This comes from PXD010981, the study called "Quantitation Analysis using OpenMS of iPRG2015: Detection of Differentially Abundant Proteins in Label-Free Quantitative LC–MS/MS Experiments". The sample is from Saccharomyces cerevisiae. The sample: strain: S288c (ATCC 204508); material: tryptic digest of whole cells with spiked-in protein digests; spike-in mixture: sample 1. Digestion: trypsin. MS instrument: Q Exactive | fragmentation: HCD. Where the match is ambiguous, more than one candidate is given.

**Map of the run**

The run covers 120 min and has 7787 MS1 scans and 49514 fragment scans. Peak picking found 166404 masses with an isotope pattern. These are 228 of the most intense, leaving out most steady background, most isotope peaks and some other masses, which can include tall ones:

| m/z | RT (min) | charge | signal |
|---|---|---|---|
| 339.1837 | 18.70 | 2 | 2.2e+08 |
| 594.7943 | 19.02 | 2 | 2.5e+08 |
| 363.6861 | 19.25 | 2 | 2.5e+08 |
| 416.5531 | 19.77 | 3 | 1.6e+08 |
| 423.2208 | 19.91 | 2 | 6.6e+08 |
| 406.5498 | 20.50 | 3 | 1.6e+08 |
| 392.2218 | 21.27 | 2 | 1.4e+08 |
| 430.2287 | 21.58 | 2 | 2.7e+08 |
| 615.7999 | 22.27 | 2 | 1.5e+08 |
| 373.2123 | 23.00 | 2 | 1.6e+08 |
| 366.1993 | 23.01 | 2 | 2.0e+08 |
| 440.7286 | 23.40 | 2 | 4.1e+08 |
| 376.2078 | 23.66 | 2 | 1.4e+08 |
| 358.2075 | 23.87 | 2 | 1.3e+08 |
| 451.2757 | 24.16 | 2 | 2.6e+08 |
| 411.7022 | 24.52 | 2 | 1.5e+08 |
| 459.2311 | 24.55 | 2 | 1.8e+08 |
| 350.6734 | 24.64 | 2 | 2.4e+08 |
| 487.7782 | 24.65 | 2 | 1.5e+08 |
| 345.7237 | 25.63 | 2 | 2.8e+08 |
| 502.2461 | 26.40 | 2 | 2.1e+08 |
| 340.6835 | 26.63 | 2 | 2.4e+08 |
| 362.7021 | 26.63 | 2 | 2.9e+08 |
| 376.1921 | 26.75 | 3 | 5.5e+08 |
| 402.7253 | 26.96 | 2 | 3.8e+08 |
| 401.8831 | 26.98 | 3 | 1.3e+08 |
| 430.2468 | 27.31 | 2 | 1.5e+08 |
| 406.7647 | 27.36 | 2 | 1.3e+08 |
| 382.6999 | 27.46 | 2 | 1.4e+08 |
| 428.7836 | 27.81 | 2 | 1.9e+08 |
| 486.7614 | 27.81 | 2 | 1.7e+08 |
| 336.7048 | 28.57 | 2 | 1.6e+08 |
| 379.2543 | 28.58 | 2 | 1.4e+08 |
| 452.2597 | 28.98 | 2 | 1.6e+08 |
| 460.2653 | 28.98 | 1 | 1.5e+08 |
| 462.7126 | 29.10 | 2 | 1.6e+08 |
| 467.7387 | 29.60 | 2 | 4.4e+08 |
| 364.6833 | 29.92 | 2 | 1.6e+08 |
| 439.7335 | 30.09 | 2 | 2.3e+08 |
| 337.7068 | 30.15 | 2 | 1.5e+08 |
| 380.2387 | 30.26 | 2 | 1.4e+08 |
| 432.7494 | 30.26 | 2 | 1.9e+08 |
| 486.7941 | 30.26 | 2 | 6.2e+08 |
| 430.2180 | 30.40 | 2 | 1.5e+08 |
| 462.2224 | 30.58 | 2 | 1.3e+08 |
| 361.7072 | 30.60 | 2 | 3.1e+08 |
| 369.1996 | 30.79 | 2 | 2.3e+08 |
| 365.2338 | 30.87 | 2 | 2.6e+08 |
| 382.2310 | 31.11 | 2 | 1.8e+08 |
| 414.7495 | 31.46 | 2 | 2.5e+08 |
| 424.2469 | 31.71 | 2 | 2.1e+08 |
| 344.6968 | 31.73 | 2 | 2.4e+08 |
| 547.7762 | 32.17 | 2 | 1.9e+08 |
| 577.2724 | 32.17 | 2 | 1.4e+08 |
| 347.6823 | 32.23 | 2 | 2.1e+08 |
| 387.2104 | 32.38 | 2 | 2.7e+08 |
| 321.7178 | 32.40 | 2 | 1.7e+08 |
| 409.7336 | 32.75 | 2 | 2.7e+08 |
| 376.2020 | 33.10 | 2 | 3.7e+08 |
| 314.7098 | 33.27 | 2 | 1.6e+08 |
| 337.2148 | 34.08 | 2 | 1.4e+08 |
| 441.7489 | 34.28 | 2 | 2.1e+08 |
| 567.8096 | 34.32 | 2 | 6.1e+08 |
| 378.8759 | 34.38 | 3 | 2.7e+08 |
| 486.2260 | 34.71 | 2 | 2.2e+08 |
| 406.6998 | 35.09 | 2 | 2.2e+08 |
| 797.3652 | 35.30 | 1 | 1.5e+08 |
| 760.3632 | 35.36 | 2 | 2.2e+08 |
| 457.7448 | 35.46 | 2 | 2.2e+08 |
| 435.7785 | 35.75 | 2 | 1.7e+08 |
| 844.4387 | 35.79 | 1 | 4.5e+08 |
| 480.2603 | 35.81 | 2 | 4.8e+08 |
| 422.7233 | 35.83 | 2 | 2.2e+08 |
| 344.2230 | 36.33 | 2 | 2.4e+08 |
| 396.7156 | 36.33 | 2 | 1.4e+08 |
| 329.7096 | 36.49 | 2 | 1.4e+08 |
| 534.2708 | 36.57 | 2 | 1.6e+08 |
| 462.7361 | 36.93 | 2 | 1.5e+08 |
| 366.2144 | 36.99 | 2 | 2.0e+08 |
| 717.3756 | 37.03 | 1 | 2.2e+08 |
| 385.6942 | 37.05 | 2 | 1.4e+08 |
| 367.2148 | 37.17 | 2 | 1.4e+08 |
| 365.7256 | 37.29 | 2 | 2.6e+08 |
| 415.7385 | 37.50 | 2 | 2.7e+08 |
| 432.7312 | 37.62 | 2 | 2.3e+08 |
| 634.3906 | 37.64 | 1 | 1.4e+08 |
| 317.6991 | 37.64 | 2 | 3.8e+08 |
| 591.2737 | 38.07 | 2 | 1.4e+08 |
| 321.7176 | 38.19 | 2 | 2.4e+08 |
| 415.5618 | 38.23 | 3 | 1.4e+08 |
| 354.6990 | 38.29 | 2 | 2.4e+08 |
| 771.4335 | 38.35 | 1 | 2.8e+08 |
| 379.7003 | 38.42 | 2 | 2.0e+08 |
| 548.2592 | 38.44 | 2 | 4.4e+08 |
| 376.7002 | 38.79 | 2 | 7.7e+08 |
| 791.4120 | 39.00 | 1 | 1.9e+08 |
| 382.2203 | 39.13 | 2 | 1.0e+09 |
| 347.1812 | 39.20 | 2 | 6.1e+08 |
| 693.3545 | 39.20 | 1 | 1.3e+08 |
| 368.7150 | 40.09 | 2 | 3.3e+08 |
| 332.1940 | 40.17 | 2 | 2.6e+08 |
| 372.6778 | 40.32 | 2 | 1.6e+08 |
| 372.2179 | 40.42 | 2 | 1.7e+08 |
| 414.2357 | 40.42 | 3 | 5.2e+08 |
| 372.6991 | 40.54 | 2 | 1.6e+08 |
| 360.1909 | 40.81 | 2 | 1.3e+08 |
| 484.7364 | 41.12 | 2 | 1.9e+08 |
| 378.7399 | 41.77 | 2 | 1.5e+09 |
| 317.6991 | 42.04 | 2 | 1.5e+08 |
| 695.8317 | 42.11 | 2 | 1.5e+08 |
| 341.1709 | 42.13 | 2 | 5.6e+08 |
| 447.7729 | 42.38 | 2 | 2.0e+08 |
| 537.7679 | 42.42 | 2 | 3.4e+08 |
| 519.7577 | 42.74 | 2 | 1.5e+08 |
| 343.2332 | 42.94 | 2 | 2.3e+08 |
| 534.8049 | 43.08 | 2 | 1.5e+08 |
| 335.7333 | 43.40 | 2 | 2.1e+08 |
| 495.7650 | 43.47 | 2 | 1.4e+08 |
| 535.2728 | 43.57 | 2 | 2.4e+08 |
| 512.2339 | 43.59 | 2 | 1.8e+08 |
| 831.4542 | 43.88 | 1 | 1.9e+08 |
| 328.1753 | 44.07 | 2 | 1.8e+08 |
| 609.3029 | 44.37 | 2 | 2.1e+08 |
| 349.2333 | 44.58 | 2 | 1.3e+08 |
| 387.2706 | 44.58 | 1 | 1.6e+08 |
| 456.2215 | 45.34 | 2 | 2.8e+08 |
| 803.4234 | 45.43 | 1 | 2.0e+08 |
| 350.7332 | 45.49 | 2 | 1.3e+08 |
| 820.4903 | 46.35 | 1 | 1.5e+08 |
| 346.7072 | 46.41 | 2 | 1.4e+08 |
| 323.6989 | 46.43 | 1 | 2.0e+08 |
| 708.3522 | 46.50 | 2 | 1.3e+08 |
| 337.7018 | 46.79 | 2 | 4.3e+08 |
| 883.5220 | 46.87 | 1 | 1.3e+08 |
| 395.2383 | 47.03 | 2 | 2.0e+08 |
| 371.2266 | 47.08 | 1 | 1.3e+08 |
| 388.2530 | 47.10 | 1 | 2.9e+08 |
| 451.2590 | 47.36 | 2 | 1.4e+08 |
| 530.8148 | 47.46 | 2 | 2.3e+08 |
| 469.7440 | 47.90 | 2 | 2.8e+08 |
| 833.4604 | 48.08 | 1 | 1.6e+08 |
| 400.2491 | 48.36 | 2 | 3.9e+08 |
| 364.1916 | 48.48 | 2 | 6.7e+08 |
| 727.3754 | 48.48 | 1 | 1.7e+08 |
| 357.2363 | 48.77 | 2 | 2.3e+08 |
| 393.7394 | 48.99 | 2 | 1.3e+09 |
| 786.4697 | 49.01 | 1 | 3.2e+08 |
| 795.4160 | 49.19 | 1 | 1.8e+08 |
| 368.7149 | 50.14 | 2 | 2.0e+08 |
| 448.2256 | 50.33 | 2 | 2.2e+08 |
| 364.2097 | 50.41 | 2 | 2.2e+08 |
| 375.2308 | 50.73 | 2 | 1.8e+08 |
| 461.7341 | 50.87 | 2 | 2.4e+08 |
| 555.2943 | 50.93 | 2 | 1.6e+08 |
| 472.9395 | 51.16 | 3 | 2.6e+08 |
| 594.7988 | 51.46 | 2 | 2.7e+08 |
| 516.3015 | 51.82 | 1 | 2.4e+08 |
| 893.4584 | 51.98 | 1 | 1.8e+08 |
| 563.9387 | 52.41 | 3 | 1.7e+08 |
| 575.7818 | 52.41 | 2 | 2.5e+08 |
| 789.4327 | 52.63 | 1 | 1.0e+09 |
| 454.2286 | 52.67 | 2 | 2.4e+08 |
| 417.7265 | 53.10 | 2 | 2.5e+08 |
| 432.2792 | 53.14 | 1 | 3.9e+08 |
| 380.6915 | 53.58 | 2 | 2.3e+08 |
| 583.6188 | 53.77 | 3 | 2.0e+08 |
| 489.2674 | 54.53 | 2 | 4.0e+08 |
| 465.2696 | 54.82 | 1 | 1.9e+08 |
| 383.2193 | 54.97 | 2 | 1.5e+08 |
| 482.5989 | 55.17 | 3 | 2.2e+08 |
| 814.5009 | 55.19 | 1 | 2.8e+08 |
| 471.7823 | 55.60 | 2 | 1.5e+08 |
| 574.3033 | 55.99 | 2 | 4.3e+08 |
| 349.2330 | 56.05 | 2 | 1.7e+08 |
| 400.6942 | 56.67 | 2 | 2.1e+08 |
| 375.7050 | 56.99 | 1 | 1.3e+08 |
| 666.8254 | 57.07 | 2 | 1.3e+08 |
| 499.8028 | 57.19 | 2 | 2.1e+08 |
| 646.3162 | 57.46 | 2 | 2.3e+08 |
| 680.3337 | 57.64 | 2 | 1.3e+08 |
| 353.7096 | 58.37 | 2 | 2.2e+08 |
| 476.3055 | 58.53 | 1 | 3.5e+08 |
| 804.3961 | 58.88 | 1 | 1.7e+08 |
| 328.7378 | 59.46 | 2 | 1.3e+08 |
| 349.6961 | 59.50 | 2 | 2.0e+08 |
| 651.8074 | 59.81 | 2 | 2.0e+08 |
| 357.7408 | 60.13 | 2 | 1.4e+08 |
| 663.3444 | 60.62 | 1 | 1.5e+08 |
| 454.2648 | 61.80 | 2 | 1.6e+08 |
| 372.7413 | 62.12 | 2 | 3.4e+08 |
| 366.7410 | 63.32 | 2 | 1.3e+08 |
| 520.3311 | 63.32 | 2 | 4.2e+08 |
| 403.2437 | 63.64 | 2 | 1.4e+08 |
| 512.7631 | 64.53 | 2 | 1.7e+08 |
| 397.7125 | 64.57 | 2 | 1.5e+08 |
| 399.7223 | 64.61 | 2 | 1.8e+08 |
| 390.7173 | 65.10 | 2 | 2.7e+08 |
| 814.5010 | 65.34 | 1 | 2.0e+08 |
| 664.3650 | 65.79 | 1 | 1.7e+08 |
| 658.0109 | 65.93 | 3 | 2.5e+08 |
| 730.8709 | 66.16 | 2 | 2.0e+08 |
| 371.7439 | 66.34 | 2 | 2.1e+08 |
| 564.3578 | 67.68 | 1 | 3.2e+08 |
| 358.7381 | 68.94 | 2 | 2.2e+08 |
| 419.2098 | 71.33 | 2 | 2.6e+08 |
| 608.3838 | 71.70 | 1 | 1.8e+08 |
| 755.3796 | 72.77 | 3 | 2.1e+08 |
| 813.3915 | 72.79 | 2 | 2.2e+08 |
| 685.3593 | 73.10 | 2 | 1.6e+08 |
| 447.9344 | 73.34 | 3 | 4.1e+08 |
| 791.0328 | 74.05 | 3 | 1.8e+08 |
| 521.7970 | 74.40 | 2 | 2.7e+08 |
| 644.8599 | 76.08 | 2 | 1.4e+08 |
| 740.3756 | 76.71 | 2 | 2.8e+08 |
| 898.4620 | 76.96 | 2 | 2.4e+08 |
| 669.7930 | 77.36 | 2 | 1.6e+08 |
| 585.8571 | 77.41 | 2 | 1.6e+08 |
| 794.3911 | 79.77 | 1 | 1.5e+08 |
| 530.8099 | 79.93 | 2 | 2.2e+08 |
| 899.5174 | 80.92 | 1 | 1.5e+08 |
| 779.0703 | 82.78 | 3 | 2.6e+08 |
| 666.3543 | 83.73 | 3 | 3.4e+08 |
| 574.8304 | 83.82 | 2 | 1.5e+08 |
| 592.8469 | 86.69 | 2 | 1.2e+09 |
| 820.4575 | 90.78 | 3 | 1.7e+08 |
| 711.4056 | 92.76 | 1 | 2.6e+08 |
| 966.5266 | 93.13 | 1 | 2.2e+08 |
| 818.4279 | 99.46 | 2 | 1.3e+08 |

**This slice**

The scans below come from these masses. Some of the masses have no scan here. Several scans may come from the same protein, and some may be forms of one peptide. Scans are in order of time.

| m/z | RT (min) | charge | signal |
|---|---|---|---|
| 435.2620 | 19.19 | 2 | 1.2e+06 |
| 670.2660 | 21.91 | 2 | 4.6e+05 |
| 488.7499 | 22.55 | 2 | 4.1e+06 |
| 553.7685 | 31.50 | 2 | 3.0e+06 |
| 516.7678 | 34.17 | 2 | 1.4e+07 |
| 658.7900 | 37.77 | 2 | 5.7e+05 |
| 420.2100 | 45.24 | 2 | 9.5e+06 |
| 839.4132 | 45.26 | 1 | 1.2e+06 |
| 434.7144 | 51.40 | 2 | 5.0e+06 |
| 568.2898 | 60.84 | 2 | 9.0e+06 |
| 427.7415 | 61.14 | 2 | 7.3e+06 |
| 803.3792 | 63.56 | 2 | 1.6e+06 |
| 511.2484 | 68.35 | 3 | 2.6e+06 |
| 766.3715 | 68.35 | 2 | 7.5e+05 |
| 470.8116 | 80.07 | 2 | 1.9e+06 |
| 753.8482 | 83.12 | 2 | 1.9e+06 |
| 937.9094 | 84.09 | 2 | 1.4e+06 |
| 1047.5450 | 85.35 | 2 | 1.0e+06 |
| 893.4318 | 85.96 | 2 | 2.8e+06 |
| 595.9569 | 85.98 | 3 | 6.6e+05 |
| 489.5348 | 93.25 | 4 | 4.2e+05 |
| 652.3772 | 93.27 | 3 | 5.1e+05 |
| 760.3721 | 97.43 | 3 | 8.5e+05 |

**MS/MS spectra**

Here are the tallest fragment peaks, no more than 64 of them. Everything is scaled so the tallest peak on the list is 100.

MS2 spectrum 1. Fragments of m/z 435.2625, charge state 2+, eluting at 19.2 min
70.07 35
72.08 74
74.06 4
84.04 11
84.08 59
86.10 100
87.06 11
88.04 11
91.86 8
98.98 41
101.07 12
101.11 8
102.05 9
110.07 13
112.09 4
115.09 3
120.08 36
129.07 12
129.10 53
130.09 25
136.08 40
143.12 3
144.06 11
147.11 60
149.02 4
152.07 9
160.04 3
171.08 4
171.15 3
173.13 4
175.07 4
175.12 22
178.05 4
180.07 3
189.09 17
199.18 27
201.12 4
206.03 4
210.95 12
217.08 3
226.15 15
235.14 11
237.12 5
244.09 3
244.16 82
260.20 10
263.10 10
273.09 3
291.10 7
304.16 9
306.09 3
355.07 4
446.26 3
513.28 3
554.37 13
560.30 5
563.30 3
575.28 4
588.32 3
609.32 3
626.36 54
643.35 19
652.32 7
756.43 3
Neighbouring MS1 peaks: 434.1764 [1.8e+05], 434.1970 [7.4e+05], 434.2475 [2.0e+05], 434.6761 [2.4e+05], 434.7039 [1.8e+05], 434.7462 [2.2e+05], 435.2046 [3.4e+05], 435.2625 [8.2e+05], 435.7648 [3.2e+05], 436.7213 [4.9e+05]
Candidates:
1. ILAGRDPK, 0.95
Protein: Vacuolar transporter chaperone complex subunit 2 (VTC2, P43585)
Fragment matches: 147.11 (y(1)), 244.16 (y(2)), 643.35 (y(6)), 756.43 (y(7)), 626.36 (b(6)), 129.10 (y(1)-H2O), 130.09 (y(1)-NH3), 226.15 (y(2)-H2O), 199.18 (a(2)), 70.07 (Imm-P), 84.08 (Imm-K-NH3), 86.10 (Imm-L/I), 88.04 (Imm-D), 101.11 (Imm-K), 112.09 (Imm-R-NH3)

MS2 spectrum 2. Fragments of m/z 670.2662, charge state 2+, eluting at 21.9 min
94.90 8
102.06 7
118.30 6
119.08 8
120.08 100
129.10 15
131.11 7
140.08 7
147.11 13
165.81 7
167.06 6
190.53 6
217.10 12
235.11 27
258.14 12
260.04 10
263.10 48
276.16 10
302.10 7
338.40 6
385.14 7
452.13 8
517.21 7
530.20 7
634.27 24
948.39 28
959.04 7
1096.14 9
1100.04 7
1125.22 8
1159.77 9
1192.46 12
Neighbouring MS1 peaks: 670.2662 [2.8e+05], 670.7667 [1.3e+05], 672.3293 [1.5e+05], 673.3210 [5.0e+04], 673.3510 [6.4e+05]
Candidates:
1. FDEGEQNEDEK, 0.99
Protein: M-phase phosphoprotein 6 homolog (MPP6, P53725)
Fragment matches: 147.11 (y(1)), 276.16 (y(2)), 634.27 (y(5)), 948.39 (y(8)), 1192.46 (y(10)), 263.10 (b(2)), 129.10 (y(1)-H2O), 258.14 (y(2)-H2O), 235.11 (a(2)), 302.10 (int(DEG)), 102.06 (Imm-E), 120.08 (Imm-F)

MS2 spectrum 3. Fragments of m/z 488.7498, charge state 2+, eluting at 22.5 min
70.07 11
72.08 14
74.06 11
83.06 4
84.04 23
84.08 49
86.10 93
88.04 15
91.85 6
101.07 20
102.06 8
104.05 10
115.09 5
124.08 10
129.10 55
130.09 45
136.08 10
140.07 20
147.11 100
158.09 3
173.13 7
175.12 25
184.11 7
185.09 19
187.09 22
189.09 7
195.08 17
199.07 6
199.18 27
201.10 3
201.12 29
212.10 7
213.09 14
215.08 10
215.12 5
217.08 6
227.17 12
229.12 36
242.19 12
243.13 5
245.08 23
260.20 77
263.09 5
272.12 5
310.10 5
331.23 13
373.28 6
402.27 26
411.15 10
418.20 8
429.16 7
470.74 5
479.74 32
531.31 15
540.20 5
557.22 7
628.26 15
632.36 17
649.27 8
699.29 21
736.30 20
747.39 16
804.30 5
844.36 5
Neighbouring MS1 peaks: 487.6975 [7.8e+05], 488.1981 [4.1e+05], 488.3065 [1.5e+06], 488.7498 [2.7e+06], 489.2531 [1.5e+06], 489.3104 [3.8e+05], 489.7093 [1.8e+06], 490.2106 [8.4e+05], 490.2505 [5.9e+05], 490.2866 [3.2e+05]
Candidates:
1. QTDTEAAIK, 0.99
Protein: Vacuolar transporter chaperone complex subunit 2 (VTC2, P43585)
Fragment matches: 147.11 (y(1)), 260.20 (y(2)), 331.23 (y(3)), 402.27 (y(4)), 531.31 (y(5)), 632.36 (y(6)), 747.39 (y(7)), 129.10 (y(1)-H2O), 130.09 (y(1)-NH3), 242.19 (y(2)-H2O), 212.10 (b(2)-H2O), 213.09 (b(2)-NH3), 429.16 (b(4)-NH3), 557.22 (b(5)-H2O), 628.26 (b(6)-H2O), 699.29 (b(7)-H2O), 101.07 (a(1)), 479.74 (precursor-H2O^2), 189.09 (int(TD-CO)), 199.07 (int(TD-H2O)), 217.08 (int(TD)), 272.12 (int(EAA)), 74.06 (Imm-T), 84.04 (Imm-E-H2O), 84.08 (Imm-K-NH3), 86.10 (Imm-L/I), 88.04 (Imm-D), 102.06 (Imm-E)

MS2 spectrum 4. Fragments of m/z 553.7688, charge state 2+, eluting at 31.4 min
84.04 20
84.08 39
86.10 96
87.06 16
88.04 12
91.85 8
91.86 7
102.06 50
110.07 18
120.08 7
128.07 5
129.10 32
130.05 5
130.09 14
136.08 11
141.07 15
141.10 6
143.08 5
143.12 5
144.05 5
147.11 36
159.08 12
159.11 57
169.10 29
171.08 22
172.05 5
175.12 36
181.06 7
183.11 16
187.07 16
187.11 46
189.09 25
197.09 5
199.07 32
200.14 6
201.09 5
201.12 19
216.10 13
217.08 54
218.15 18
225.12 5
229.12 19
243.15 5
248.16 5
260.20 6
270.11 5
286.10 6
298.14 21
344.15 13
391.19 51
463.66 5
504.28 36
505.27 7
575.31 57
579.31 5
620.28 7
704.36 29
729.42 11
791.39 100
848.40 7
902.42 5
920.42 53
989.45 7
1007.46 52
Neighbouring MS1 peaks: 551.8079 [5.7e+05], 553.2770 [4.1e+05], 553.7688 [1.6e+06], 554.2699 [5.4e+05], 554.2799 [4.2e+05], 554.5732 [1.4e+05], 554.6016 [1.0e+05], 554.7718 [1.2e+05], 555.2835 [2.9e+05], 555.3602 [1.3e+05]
Candidates:
1. VSESEAISER, 0.99
Protein: GTPase-activating protein BEM2/IPL2 (BEM2, P39960)
Fragment matches: 175.12 (y(1)), 391.19 (y(3)), 504.28 (y(4)), 575.31 (y(5)), 704.36 (y(6)), 791.39 (y(7)), 920.42 (y(8)), 1007.46 (y(9)), 187.11 (b(2)), 902.42 (y(8)-H2O), 989.45 (y(9)-H2O), 169.10 (b(2)-H2O), 298.14 (b(3)-H2O), 159.11 (a(2)), 183.11 (int(IS-H2O)), 189.09 (int(SE-CO)), 199.07 (int(SE-H2O)), 201.09 (int(EA)), 201.12 (int(IS)), 217.08 (int(SE)), 84.04 (Imm-E-H2O), 86.10 (Imm-L/I), 102.06 (Imm-E)

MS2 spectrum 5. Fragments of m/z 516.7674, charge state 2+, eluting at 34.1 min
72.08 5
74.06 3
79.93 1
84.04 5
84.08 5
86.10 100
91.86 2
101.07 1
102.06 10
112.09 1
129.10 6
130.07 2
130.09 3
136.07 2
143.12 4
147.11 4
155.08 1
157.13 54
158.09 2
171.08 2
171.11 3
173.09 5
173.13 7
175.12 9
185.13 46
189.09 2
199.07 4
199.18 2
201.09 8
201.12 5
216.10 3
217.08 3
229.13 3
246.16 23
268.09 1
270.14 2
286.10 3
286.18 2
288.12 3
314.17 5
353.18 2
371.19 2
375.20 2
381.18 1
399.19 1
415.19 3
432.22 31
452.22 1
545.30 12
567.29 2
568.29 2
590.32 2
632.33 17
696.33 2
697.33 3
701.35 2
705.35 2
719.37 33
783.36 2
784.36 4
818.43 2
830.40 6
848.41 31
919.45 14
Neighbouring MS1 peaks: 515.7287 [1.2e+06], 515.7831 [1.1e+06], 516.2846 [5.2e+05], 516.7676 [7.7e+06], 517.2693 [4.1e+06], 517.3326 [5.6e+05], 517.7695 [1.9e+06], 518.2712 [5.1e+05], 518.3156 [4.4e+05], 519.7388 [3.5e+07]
Candidates:
1. LAESSIGEAR, 0.99
Protein: Translation machinery-associated protein 22 (TMA22, P47089)
Fragment matches: 175.12 (y(1)), 246.16 (y(2)), 375.20 (y(3)), 432.22 (y(4)), 545.30 (y(5)), 632.33 (y(6)), 719.37 (y(7)), 848.41 (y(8)), 919.45 (y(9)), 185.13 (b(2)), 314.17 (b(3)), 158.09 (y(1)-NH3), 229.13 (y(2)-NH3), 415.19 (y(4)-NH3), 701.35 (y(7)-H2O), 830.40 (y(8)-H2O), 157.13 (a(2)), 286.18 (a(3)), 143.12 (int(IG-CO)), 171.11 (int(IG)), 173.09 (int(AE-CO)), 173.13 (int(SI-CO)), 189.09 (int(ES-CO)), 199.07 (int(ES-H2O)), 201.09 (int(AE)), 201.12 (int(SI)), 217.08 (int(ES)), 288.12 (int(AES)), 84.04 (Imm-E-H2O), 86.10 (Imm-L/I), 102.06 (Imm-E), 112.09 (Imm-R-NH3)

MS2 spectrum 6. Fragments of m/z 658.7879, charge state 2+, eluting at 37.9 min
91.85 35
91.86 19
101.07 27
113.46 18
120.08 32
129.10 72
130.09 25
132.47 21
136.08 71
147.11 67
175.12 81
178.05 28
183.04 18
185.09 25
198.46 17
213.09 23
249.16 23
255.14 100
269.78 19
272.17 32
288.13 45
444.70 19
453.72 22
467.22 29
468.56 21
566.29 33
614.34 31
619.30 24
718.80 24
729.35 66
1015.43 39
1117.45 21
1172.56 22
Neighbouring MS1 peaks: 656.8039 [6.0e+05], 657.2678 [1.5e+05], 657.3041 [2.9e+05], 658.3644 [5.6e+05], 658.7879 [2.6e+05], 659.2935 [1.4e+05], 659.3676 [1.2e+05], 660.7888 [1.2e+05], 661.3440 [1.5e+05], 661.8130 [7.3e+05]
Candidates:
1. ETAGNDYVYER, 0.90
Protein: Mitochondrial translation factor 2 (MTF2, P10849)
Fragment matches: 175.12 (y(1)), 467.22 (y(3)), 566.29 (y(4)), 729.35 (y(5)), 1015.43 (y(8)), 213.09 (b(2)-H2O), 136.08 (Imm-Y)

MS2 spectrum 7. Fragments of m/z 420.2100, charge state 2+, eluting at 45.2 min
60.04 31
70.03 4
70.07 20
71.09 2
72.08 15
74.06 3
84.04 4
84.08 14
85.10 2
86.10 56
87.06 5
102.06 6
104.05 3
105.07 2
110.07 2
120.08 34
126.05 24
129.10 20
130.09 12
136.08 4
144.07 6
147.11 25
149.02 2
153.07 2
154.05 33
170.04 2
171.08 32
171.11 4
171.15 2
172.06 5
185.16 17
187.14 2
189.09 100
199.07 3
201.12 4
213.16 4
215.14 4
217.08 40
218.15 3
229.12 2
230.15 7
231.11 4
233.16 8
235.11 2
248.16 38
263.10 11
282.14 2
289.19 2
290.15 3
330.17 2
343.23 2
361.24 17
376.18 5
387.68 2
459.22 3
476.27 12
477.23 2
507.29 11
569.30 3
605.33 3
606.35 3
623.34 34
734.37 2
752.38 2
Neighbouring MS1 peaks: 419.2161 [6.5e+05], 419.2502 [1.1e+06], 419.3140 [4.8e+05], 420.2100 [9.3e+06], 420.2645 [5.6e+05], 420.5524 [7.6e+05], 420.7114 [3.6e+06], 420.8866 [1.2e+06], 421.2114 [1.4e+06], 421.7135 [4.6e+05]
Candidates:
1. SEFDLTK, 0.99
Protein: Vacuolar transporter chaperone complex subunit 2 (VTC2, P43585)
Fragment matches: 147.11 (y(1)), 248.16 (y(2)), 361.24 (y(3)), 476.27 (y(4)), 623.34 (y(5)), 752.38 (y(6)), 217.08 (b(2)), 129.10 (y(1)-H2O), 130.09 (y(1)-NH3), 230.15 (y(2)-H2O), 343.23 (y(3)-H2O), 605.33 (y(5)-H2O), 734.37 (y(6)-H2O), 199.07 (b(2)-H2O), 60.04 (a(1)), 189.09 (a(2)), 187.14 (int(LT-CO)), 201.12 (int(DL-CO)), 215.14 (int(LT)), 229.12 (int(DL)), 235.11 (int(FD-CO)), 263.10 (int(FD)), 330.17 (int(DLT)), 376.18 (int(FDL)), 477.23 (int(FDLT)), 74.06 (Imm-T), 84.04 (Imm-E-H2O), 84.08 (Imm-K-NH3), 86.10 (Imm-L/I), 102.06 (Imm-E), 120.08 (Imm-F)

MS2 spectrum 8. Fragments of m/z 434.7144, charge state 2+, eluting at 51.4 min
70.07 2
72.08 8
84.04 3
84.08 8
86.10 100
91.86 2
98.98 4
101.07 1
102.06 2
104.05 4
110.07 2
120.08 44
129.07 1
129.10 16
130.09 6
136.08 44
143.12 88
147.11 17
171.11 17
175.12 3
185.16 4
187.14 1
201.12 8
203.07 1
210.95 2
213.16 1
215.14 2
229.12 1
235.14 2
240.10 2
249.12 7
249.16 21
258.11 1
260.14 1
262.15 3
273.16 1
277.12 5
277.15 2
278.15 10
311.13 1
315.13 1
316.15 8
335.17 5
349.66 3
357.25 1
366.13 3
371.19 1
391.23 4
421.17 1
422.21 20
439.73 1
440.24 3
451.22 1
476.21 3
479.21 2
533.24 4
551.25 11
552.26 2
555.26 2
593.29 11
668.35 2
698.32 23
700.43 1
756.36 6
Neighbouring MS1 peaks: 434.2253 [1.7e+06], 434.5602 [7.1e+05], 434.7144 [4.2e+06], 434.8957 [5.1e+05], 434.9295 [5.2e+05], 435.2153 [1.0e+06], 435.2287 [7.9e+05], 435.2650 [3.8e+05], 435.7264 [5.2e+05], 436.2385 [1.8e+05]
Candidates:
1. GLFESGMK, 0.99
Protein: Translocation protein SEC72 (SEC72, P39742)
Fragment matches: 147.11 (y(1)), 278.15 (y(2)), 335.17 (y(3)), 422.21 (y(4)), 551.25 (y(5)), 698.32 (y(6)), 349.66 (y(6)^2), 171.11 (b(2)), 129.10 (y(1)-H2O), 130.09 (y(1)-NH3), 260.14 (y(2)-H2O), 533.24 (y(5)-H2O), 143.12 (a(2)), 249.12 (int(FE-CO)), 277.12 (int(FE)), 421.17 (int(FESG)), 84.04 (Imm-E-H2O), 84.08 (Imm-K-NH3), 86.10 (Imm-L/I), 102.06 (Imm-E), 104.05 (Imm-M), 120.08 (Imm-F)

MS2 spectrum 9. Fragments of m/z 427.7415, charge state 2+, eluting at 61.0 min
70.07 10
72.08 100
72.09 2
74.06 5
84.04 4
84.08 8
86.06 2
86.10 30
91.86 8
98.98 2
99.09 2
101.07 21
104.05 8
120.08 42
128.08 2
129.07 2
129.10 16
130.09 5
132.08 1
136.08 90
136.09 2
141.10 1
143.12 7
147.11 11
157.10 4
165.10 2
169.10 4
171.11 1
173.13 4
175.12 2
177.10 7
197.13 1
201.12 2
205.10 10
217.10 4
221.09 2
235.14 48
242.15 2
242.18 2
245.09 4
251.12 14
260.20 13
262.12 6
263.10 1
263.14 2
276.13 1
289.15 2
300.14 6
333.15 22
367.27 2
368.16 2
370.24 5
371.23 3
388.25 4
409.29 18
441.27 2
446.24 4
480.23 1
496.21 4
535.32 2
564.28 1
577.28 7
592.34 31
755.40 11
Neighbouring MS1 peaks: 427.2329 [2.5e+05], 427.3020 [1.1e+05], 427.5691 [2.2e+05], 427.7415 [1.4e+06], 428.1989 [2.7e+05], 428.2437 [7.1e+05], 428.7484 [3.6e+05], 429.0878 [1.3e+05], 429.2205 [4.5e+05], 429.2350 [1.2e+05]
Candidates:
1. VYGFQLK, 0.99
Protein: Vacuolar transporter chaperone complex subunit 2 (VTC2, P43585)
Fragment matches: 147.11 (y(1)), 260.20 (y(2)), 388.25 (y(3)), 535.32 (y(4)), 592.34 (y(5)), 755.40 (y(6)), 263.14 (b(2)), 129.10 (y(1)-H2O), 130.09 (y(1)-NH3), 242.18 (y(2)-H2O), 370.24 (y(3)-H2O), 371.23 (y(3)-NH3), 235.14 (a(2)), 177.10 (int(GF-CO)), 205.10 (int(GF)), 221.09 (int(YG)), 242.15 (int(QL)), 276.13 (int(FQ)), 333.15 (int(GFQ)), 368.16 (int(YGF)), 446.24 (int(GFQL)), 72.08 (Imm-V), 84.04 (Imm-Q-NH3), 84.08 (Imm-K-NH3), 86.10 (Imm-L/I), 101.07 (Imm-Q), 120.08 (Imm-F), 136.08 (Imm-Y)

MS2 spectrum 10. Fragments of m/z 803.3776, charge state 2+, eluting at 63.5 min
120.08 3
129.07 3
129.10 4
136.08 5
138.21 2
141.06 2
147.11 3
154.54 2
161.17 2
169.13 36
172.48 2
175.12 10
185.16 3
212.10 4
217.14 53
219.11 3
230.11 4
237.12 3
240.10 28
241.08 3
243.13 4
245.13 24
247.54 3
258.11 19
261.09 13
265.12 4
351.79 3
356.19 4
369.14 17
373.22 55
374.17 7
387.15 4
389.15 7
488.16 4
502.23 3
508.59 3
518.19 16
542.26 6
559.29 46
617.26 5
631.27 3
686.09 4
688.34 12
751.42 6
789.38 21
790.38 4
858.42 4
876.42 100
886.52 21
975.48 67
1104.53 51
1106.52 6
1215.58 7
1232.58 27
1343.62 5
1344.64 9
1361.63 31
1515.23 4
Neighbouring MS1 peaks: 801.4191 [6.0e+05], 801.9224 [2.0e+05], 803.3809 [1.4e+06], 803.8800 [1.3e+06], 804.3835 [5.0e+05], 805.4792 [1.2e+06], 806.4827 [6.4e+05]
Candidates:
1. IMEQEVSTEWPTR, 0.99
Protein: GTPase-activating protein BEM2/IPL2 (BEM2, P39960)
Fragment matches: 175.12 (y(1)), 373.22 (y(3)), 559.29 (y(4)), 688.34 (y(5)), 789.38 (y(6)), 876.42 (y(7)), 975.48 (y(8)), 1104.53 (y(9)), 1232.58 (y(10)), 1361.63 (y(11)), 245.13 (b(2)), 374.17 (b(3)), 502.23 (b(4)), 631.27 (b(5)), 356.19 (y(3)-NH3), 542.26 (y(4)-NH3), 858.42 (y(7)-H2O), 1343.62 (y(11)-H2O), 217.14 (a(2)), 230.11 (int(EQ-CO)), 240.10 (int(EQ-H2O)), 258.11 (int(EQ)), 261.09 (int(ME)), 369.14 (int(EQE-H2O)), 387.15 (int(EQE)), 389.15 (int(MEQ)), 518.19 (int(MEQE))

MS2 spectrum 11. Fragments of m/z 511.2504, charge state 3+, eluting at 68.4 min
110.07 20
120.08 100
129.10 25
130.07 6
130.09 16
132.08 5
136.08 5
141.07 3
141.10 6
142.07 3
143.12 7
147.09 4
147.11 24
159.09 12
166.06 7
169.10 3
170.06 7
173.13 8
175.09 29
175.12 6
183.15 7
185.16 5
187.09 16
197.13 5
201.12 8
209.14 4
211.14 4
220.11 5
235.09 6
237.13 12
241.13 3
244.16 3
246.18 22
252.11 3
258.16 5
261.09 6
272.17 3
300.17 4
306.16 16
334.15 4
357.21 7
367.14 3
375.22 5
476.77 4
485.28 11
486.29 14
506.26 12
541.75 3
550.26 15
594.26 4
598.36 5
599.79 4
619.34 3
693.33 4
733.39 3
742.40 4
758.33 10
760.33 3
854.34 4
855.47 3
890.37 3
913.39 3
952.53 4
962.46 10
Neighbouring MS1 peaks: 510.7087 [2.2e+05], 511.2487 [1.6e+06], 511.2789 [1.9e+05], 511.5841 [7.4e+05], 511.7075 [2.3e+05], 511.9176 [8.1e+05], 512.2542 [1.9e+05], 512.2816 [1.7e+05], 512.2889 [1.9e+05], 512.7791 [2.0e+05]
Candidates:
1. FWVHNDNLMEVK, 0.99
Protein: Vacuolar transporter chaperone complex subunit 2 (VTC2, P43585)
Fragment matches: 147.11 (y(1)), 246.18 (y(2)), 375.22 (y(3)), 506.26 (y(4)), 733.39 (y(6)), 962.46 (y(8)), 550.26 (y(9)^2), 599.79 (y(10)^2), 334.15 (b(2)), 913.39 (b(7)), 129.10 (y(1)-H2O), 130.09 (y(1)-NH3), 357.21 (y(3)-H2O), 541.75 (y(9)-NH3^2), 306.16 (a(2)), 209.14 (int(VH-CO)), 237.13 (int(VH)), 252.11 (int(HN)), 261.09 (int(ME)), 367.14 (int(HND)), 110.07 (Imm-H), 120.08 (Imm-F), 159.09 (Imm-W)

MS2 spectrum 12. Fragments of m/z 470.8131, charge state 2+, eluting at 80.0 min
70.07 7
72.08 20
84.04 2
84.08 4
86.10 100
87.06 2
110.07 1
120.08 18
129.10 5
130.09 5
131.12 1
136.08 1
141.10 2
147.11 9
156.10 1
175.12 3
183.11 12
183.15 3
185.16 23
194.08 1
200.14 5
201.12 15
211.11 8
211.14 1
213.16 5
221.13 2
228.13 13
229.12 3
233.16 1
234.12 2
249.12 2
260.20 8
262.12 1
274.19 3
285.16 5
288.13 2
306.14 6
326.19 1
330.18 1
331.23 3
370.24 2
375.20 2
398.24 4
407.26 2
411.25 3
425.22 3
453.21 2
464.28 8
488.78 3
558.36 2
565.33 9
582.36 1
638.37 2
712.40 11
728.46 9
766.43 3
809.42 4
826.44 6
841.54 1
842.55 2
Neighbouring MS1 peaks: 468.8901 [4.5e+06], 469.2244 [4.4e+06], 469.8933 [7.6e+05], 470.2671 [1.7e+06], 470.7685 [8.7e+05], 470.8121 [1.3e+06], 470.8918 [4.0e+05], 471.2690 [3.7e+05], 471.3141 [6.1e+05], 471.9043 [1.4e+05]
Candidates:
1. VLGINILAK, 0.98
Protein: AP-1 complex subunit gamma-1 (APL4, Q12028)
Fragment matches: 147.11 (y(1)), 331.23 (y(3)), 558.36 (y(5)), 728.46 (y(7)), 841.54 (y(8)), 213.16 (b(2)), 129.10 (y(1)-H2O), 130.09 (y(1)-NH3), 200.14 (y(2)-H2O), 201.12 (y(2)-NH3), 185.16 (a(2)), 285.16 (int(GIN)), 398.24 (int(LGIN)), 72.08 (Imm-V), 84.08 (Imm-K-NH3), 86.10 (Imm-L/I), 87.06 (Imm-N)
Likely co-fragmented peptide: LNFTGFIK/2 at m/z 470.27, with 228.13 (b(2)), 260.20 (y(2)), 375.20 (b(3)), 407.26 (y(3)), 464.28 (y(4)), 565.33 (y(5)), 712.40 (y(6)), 826.44 (y(7))

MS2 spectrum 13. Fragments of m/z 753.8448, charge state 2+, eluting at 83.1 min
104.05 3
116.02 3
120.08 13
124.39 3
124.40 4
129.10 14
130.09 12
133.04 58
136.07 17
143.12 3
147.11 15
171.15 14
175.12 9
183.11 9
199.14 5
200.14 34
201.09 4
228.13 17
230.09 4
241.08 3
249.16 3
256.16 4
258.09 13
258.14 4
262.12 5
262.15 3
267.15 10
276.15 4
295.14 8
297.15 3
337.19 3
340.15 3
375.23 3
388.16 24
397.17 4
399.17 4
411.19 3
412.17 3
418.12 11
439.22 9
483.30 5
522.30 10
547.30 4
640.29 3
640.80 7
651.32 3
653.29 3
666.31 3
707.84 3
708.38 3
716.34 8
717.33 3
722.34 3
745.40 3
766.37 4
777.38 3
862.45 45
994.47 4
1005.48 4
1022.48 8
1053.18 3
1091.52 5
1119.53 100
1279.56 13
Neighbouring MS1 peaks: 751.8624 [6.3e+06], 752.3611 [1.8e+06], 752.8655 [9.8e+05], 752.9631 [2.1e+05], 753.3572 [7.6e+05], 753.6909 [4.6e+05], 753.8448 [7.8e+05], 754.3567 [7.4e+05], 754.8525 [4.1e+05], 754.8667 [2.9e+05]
Candidates:
1. NLC(+57.02)PC(+57.02)PGWFISR, 0.90
Protein: GTPase-activating protein BEM2/IPL2 (BEM2, P39960)
Fragment matches: 175.12 (y(1)), 262.15 (y(2)), 375.23 (y(3)), 522.30 (y(4)), 708.38 (y(5)), 862.45 (y(7)), 1022.48 (y(8)), 1119.53 (y(9)), 1279.56 (y(10)), 640.29 (y(10)^2), 228.13 (b(2)), 388.16 (b(3)), 200.14 (a(2)), 230.09 (int(C(+57.02)P-CO)), 258.09 (int(C(+57.02)P)), 418.12 (int(C(+57.02)PC(+57.02))), 120.08 (Imm-F), 133.04 (Imm-C(cam))

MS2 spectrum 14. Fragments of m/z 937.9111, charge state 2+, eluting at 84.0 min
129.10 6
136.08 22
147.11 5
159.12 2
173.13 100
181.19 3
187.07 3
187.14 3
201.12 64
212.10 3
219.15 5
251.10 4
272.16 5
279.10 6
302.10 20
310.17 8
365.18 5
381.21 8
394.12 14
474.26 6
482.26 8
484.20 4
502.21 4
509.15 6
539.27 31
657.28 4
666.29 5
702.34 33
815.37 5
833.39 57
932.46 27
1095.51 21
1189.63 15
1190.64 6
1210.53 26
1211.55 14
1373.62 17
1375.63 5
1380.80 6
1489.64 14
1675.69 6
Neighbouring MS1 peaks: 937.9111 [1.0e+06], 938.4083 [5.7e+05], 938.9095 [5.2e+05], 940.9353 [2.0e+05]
Candidates:
1. SLADDYDYVMYGTAYK, 0.99
Protein: DNA-directed RNA polymerases I, II, and III subunit RPABC3 (RPB8, P20436)
Fragment matches: 147.11 (y(1)), 310.17 (y(2)), 381.21 (y(3)), 482.26 (y(4)), 702.34 (y(6)), 833.39 (y(7)), 932.46 (y(8)), 1095.51 (y(9)), 1210.53 (y(10)), 1373.62 (y(11)), 201.12 (b(2)), 272.16 (b(3)), 502.21 (b(5)), 129.10 (y(1)-H2O), 815.37 (y(7)-H2O), 484.20 (b(5)-H2O), 173.13 (a(2)), 187.07 (int(AD)), 251.10 (int(DY-CO)), 279.10 (int(DY)), 302.10 (int(ADD)), 394.12 (int(DDY)), 509.15 (int(DDYD)), 136.08 (Imm-Y)

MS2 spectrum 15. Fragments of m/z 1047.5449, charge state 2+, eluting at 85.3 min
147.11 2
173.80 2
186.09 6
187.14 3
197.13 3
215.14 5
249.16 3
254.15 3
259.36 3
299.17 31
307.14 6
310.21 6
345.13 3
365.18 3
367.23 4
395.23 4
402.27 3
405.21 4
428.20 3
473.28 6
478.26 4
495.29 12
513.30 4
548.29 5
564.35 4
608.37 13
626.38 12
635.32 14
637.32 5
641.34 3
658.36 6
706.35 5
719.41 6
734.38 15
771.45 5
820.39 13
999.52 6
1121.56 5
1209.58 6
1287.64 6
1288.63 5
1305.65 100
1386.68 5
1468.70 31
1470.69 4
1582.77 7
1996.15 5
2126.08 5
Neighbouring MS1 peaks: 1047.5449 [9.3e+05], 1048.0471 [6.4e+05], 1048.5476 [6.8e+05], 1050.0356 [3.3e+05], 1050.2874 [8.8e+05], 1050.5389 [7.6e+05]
Candidates:
1. LTLGQLYPSSTINASQIC(+57.02)K, 0.99
Protein: AP-1 complex subunit gamma-1 (APL4, Q12028)
Fragment matches: 147.11 (y(1)), 307.14 (y(2)), 635.32 (y(5)), 706.35 (y(6)), 820.39 (y(7)), 1121.56 (y(10)), 1305.65 (y(12)), 1468.70 (y(13)), 215.14 (b(2)), 513.30 (b(5)), 626.38 (b(6)), 1287.64 (y(12)-H2O), 1288.63 (y(12)-NH3), 197.13 (b(2)-H2O), 310.21 (b(3)-H2O), 367.23 (b(4)-H2O), 495.29 (b(5)-H2O), 608.37 (b(6)-H2O), 771.45 (b(7)-H2O), 187.14 (a(2)), 186.09 (int(GQ)), 299.17 (int(LGQ))

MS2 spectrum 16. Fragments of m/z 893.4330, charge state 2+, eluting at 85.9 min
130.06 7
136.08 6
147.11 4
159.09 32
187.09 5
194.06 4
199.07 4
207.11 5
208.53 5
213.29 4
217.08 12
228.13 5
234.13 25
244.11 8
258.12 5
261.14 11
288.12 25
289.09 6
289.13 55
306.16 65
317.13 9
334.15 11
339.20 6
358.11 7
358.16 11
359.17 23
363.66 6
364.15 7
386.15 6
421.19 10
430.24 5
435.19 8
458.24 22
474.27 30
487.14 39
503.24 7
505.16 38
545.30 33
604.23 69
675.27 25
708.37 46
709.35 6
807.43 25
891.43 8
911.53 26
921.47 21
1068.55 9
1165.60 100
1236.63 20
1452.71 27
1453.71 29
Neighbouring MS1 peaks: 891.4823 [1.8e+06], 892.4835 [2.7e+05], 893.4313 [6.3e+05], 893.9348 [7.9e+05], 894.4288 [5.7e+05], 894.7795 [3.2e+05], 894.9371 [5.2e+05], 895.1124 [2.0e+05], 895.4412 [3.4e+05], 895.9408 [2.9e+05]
Candidates:
1. WFSEAPFNVYAAQQK, 0.99
Protein: Mitochondrial import inner membrane translocase subunit TIM44 (TIM44, Q01852)
Fragment matches: 147.11 (y(1)), 474.27 (y(4)), 545.30 (y(5)), 708.37 (y(6)), 807.43 (y(7)), 921.47 (y(8)), 1068.55 (y(9)), 1165.60 (y(10)), 1236.63 (y(11)), 1452.71 (y(13)), 334.15 (b(2)), 421.19 (b(3)), 306.16 (a(2)), 199.07 (int(SE-H2O)), 217.08 (int(SE)), 288.12 (int(SEA)), 359.17 (int(PFN)), 364.15 (int(FSE)), 435.19 (int(FSEA)), 458.24 (int(PFNV)), 136.08 (Imm-Y), 159.09 (Imm-W), 1453.71 (y(13) iso1)

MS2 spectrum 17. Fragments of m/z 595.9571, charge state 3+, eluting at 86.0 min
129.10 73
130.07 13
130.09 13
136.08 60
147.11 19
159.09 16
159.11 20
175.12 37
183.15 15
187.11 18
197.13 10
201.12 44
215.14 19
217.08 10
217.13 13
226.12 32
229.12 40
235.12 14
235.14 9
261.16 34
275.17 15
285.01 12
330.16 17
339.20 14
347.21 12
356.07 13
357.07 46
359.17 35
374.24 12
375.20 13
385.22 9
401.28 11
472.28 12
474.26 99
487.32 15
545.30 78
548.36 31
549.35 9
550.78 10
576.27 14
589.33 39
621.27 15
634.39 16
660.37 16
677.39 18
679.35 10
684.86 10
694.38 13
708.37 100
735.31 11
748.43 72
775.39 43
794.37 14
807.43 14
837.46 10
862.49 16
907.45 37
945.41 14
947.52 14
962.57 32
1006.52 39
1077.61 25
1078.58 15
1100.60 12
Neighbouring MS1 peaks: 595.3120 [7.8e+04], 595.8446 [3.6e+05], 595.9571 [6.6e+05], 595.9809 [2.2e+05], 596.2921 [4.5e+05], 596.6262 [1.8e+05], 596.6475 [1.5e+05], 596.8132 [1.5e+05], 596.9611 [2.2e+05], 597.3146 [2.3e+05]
Same neutral mass as scan 16, in a different charge state and at about the same time. Shared peaks include scan 16's y(1), y(4), y(5), y(6) and y(7).
Candidates:
1. WFSEAPFNVYAAQQK, 0.99
Protein: Mitochondrial import inner membrane translocase subunit TIM44 (TIM44, Q01852)
Fragment matches: 147.11 (y(1)), 275.17 (y(2)), 474.26 (y(4)), 545.30 (y(5)), 708.37 (y(6)), 807.43 (y(7)), 621.27 (b(5)), 129.10 (y(1)-H2O), 130.09 (y(1)-NH3), 385.22 (y(3)-H2O), 359.17 (int(PFN)), 136.08 (Imm-Y), 159.09 (Imm-W)

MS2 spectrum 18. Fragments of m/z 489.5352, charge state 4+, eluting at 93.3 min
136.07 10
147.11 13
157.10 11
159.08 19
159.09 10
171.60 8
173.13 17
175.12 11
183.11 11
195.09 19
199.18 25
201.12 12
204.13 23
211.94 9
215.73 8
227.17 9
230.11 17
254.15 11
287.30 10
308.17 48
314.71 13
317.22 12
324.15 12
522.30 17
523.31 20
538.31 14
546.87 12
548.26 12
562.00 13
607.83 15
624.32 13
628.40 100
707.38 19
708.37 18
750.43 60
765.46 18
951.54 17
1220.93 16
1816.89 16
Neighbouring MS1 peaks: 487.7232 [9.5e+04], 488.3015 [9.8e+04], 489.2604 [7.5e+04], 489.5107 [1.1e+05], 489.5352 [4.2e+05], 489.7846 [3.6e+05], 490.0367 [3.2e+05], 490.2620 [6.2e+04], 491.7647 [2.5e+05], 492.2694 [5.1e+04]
Candidates:
1. LSAAIGHILQWHPTLLGK, 0.99
Protein: Probable alpha-1,6-mannosyltransferase MNN11 (MNN11, P46985)
Fragment matches: 147.11 (y(1)), 204.13 (y(2)), 317.22 (y(3)), 628.40 (y(6)), 314.71 (y(6)^2), 765.46 (y(7)), 951.54 (y(8)), 750.43 (y(13)^2), 538.31 (y(14)^3), 562.00 (y(15)^3), 201.12 (b(2)), 183.11 (b(2)-H2O), 254.15 (b(3)-H2O), 173.13 (a(2)), 159.08 (int(SA)), 195.09 (int(GH)), 199.18 (int(IL-CO)), 227.17 (int(IL)), 230.11 (int(SAA)), 308.17 (int(IGH)), 324.15 (int(WH)), 159.09 (Imm-W)

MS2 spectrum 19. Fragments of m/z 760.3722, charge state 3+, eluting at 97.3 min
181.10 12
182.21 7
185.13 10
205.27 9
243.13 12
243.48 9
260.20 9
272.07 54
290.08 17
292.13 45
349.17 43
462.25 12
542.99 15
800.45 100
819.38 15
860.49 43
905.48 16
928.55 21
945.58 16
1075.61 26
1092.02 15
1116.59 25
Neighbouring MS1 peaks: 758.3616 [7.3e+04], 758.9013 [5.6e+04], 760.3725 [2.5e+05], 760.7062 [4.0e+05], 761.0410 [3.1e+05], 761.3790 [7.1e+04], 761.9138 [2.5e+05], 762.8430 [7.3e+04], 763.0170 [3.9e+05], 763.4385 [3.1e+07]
Candidates:
1. EC(+57.02)YQFAEYLFKPQLISDK, 0.90
Protein: Actin-related protein 7 (ARP7, Q12406)
Fragment matches: 349.17 (y(3)), 462.25 (y(4)), 800.45 (y(7)), 928.55 (y(8)), 1075.61 (y(9)), 290.08 (b(2)), 905.48 (y(15)-NH3^2), 272.07 (b(2)-H2O), 292.13 (int(YQ))

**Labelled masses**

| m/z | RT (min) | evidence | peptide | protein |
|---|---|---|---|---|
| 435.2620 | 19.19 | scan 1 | ILAGRDPK | VTC2 |
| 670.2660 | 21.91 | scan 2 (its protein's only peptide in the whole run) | FDEGEQNEDEK | MPP6 (rests on one peptide) |
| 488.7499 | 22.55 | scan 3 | QTDTEAAIK | VTC2 |
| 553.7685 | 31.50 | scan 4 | VSESEAISER | BEM2 |
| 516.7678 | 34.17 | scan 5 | LAESSIGEAR | TMA22 |
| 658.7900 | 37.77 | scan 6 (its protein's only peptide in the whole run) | ETAGNDYVYER | MTF2 (rests on one peptide) |
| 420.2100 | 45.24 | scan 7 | SEFDLTK | VTC2 |
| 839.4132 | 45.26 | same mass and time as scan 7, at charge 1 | SEFDLTK | VTC2 |
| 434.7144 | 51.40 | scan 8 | GLFESGMK | SEC72 |
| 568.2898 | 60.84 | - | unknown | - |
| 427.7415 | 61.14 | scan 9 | VYGFQLK | VTC2 |
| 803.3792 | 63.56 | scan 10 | IMEQEVSTEWPTR | BEM2 |
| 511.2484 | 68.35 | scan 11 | FWVHNDNLMEVK | VTC2 |
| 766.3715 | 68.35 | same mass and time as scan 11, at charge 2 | FWVHNDNLMEVK | VTC2 |
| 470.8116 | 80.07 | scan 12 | VLGINILAK | APL4 |
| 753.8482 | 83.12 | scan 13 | NLC(+57.02)PC(+57.02)PGWFISR | BEM2 |
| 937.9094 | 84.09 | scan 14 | SLADDYDYVMYGTAYK | RPB8 |
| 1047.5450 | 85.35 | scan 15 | LTLGQLYPSSTINASQIC(+57.02)K | APL4 |
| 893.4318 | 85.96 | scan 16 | WFSEAPFNVYAAQQK | TIM44 |
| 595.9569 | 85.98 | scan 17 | WFSEAPFNVYAAQQK | TIM44 |
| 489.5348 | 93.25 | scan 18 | LSAAIGHILQWHPTLLGK | MNN11 |
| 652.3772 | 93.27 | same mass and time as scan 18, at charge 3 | LSAAIGHILQWHPTLLGK | MNN11 |
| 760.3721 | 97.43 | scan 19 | EC(+57.02)YQFAEYLFKPQLISDK | ARP7 |

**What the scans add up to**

- Scans 1, 3, 7, 9 and 11: 5 peptides of Vacuolar transporter chaperone complex subunit 2 (VTC2, P43585). These scans cover residues 64-70, 85-93, 208-219, 334-340 and 644-651 of its 828 residues.
- Scans 4, 10 and 13: 3 peptides of GTPase-activating protein BEM2/IPL2 (BEM2, P39960). These scans cover residues 1270-1282, 1613-1624 and 1707-1716 of its 2167 residues.
- Scans 12 and 15: 2 peptides of AP-1 complex subunit gamma-1 (APL4, Q12028). These scans cover residues 337-345 and 774-792 of its 832 residues.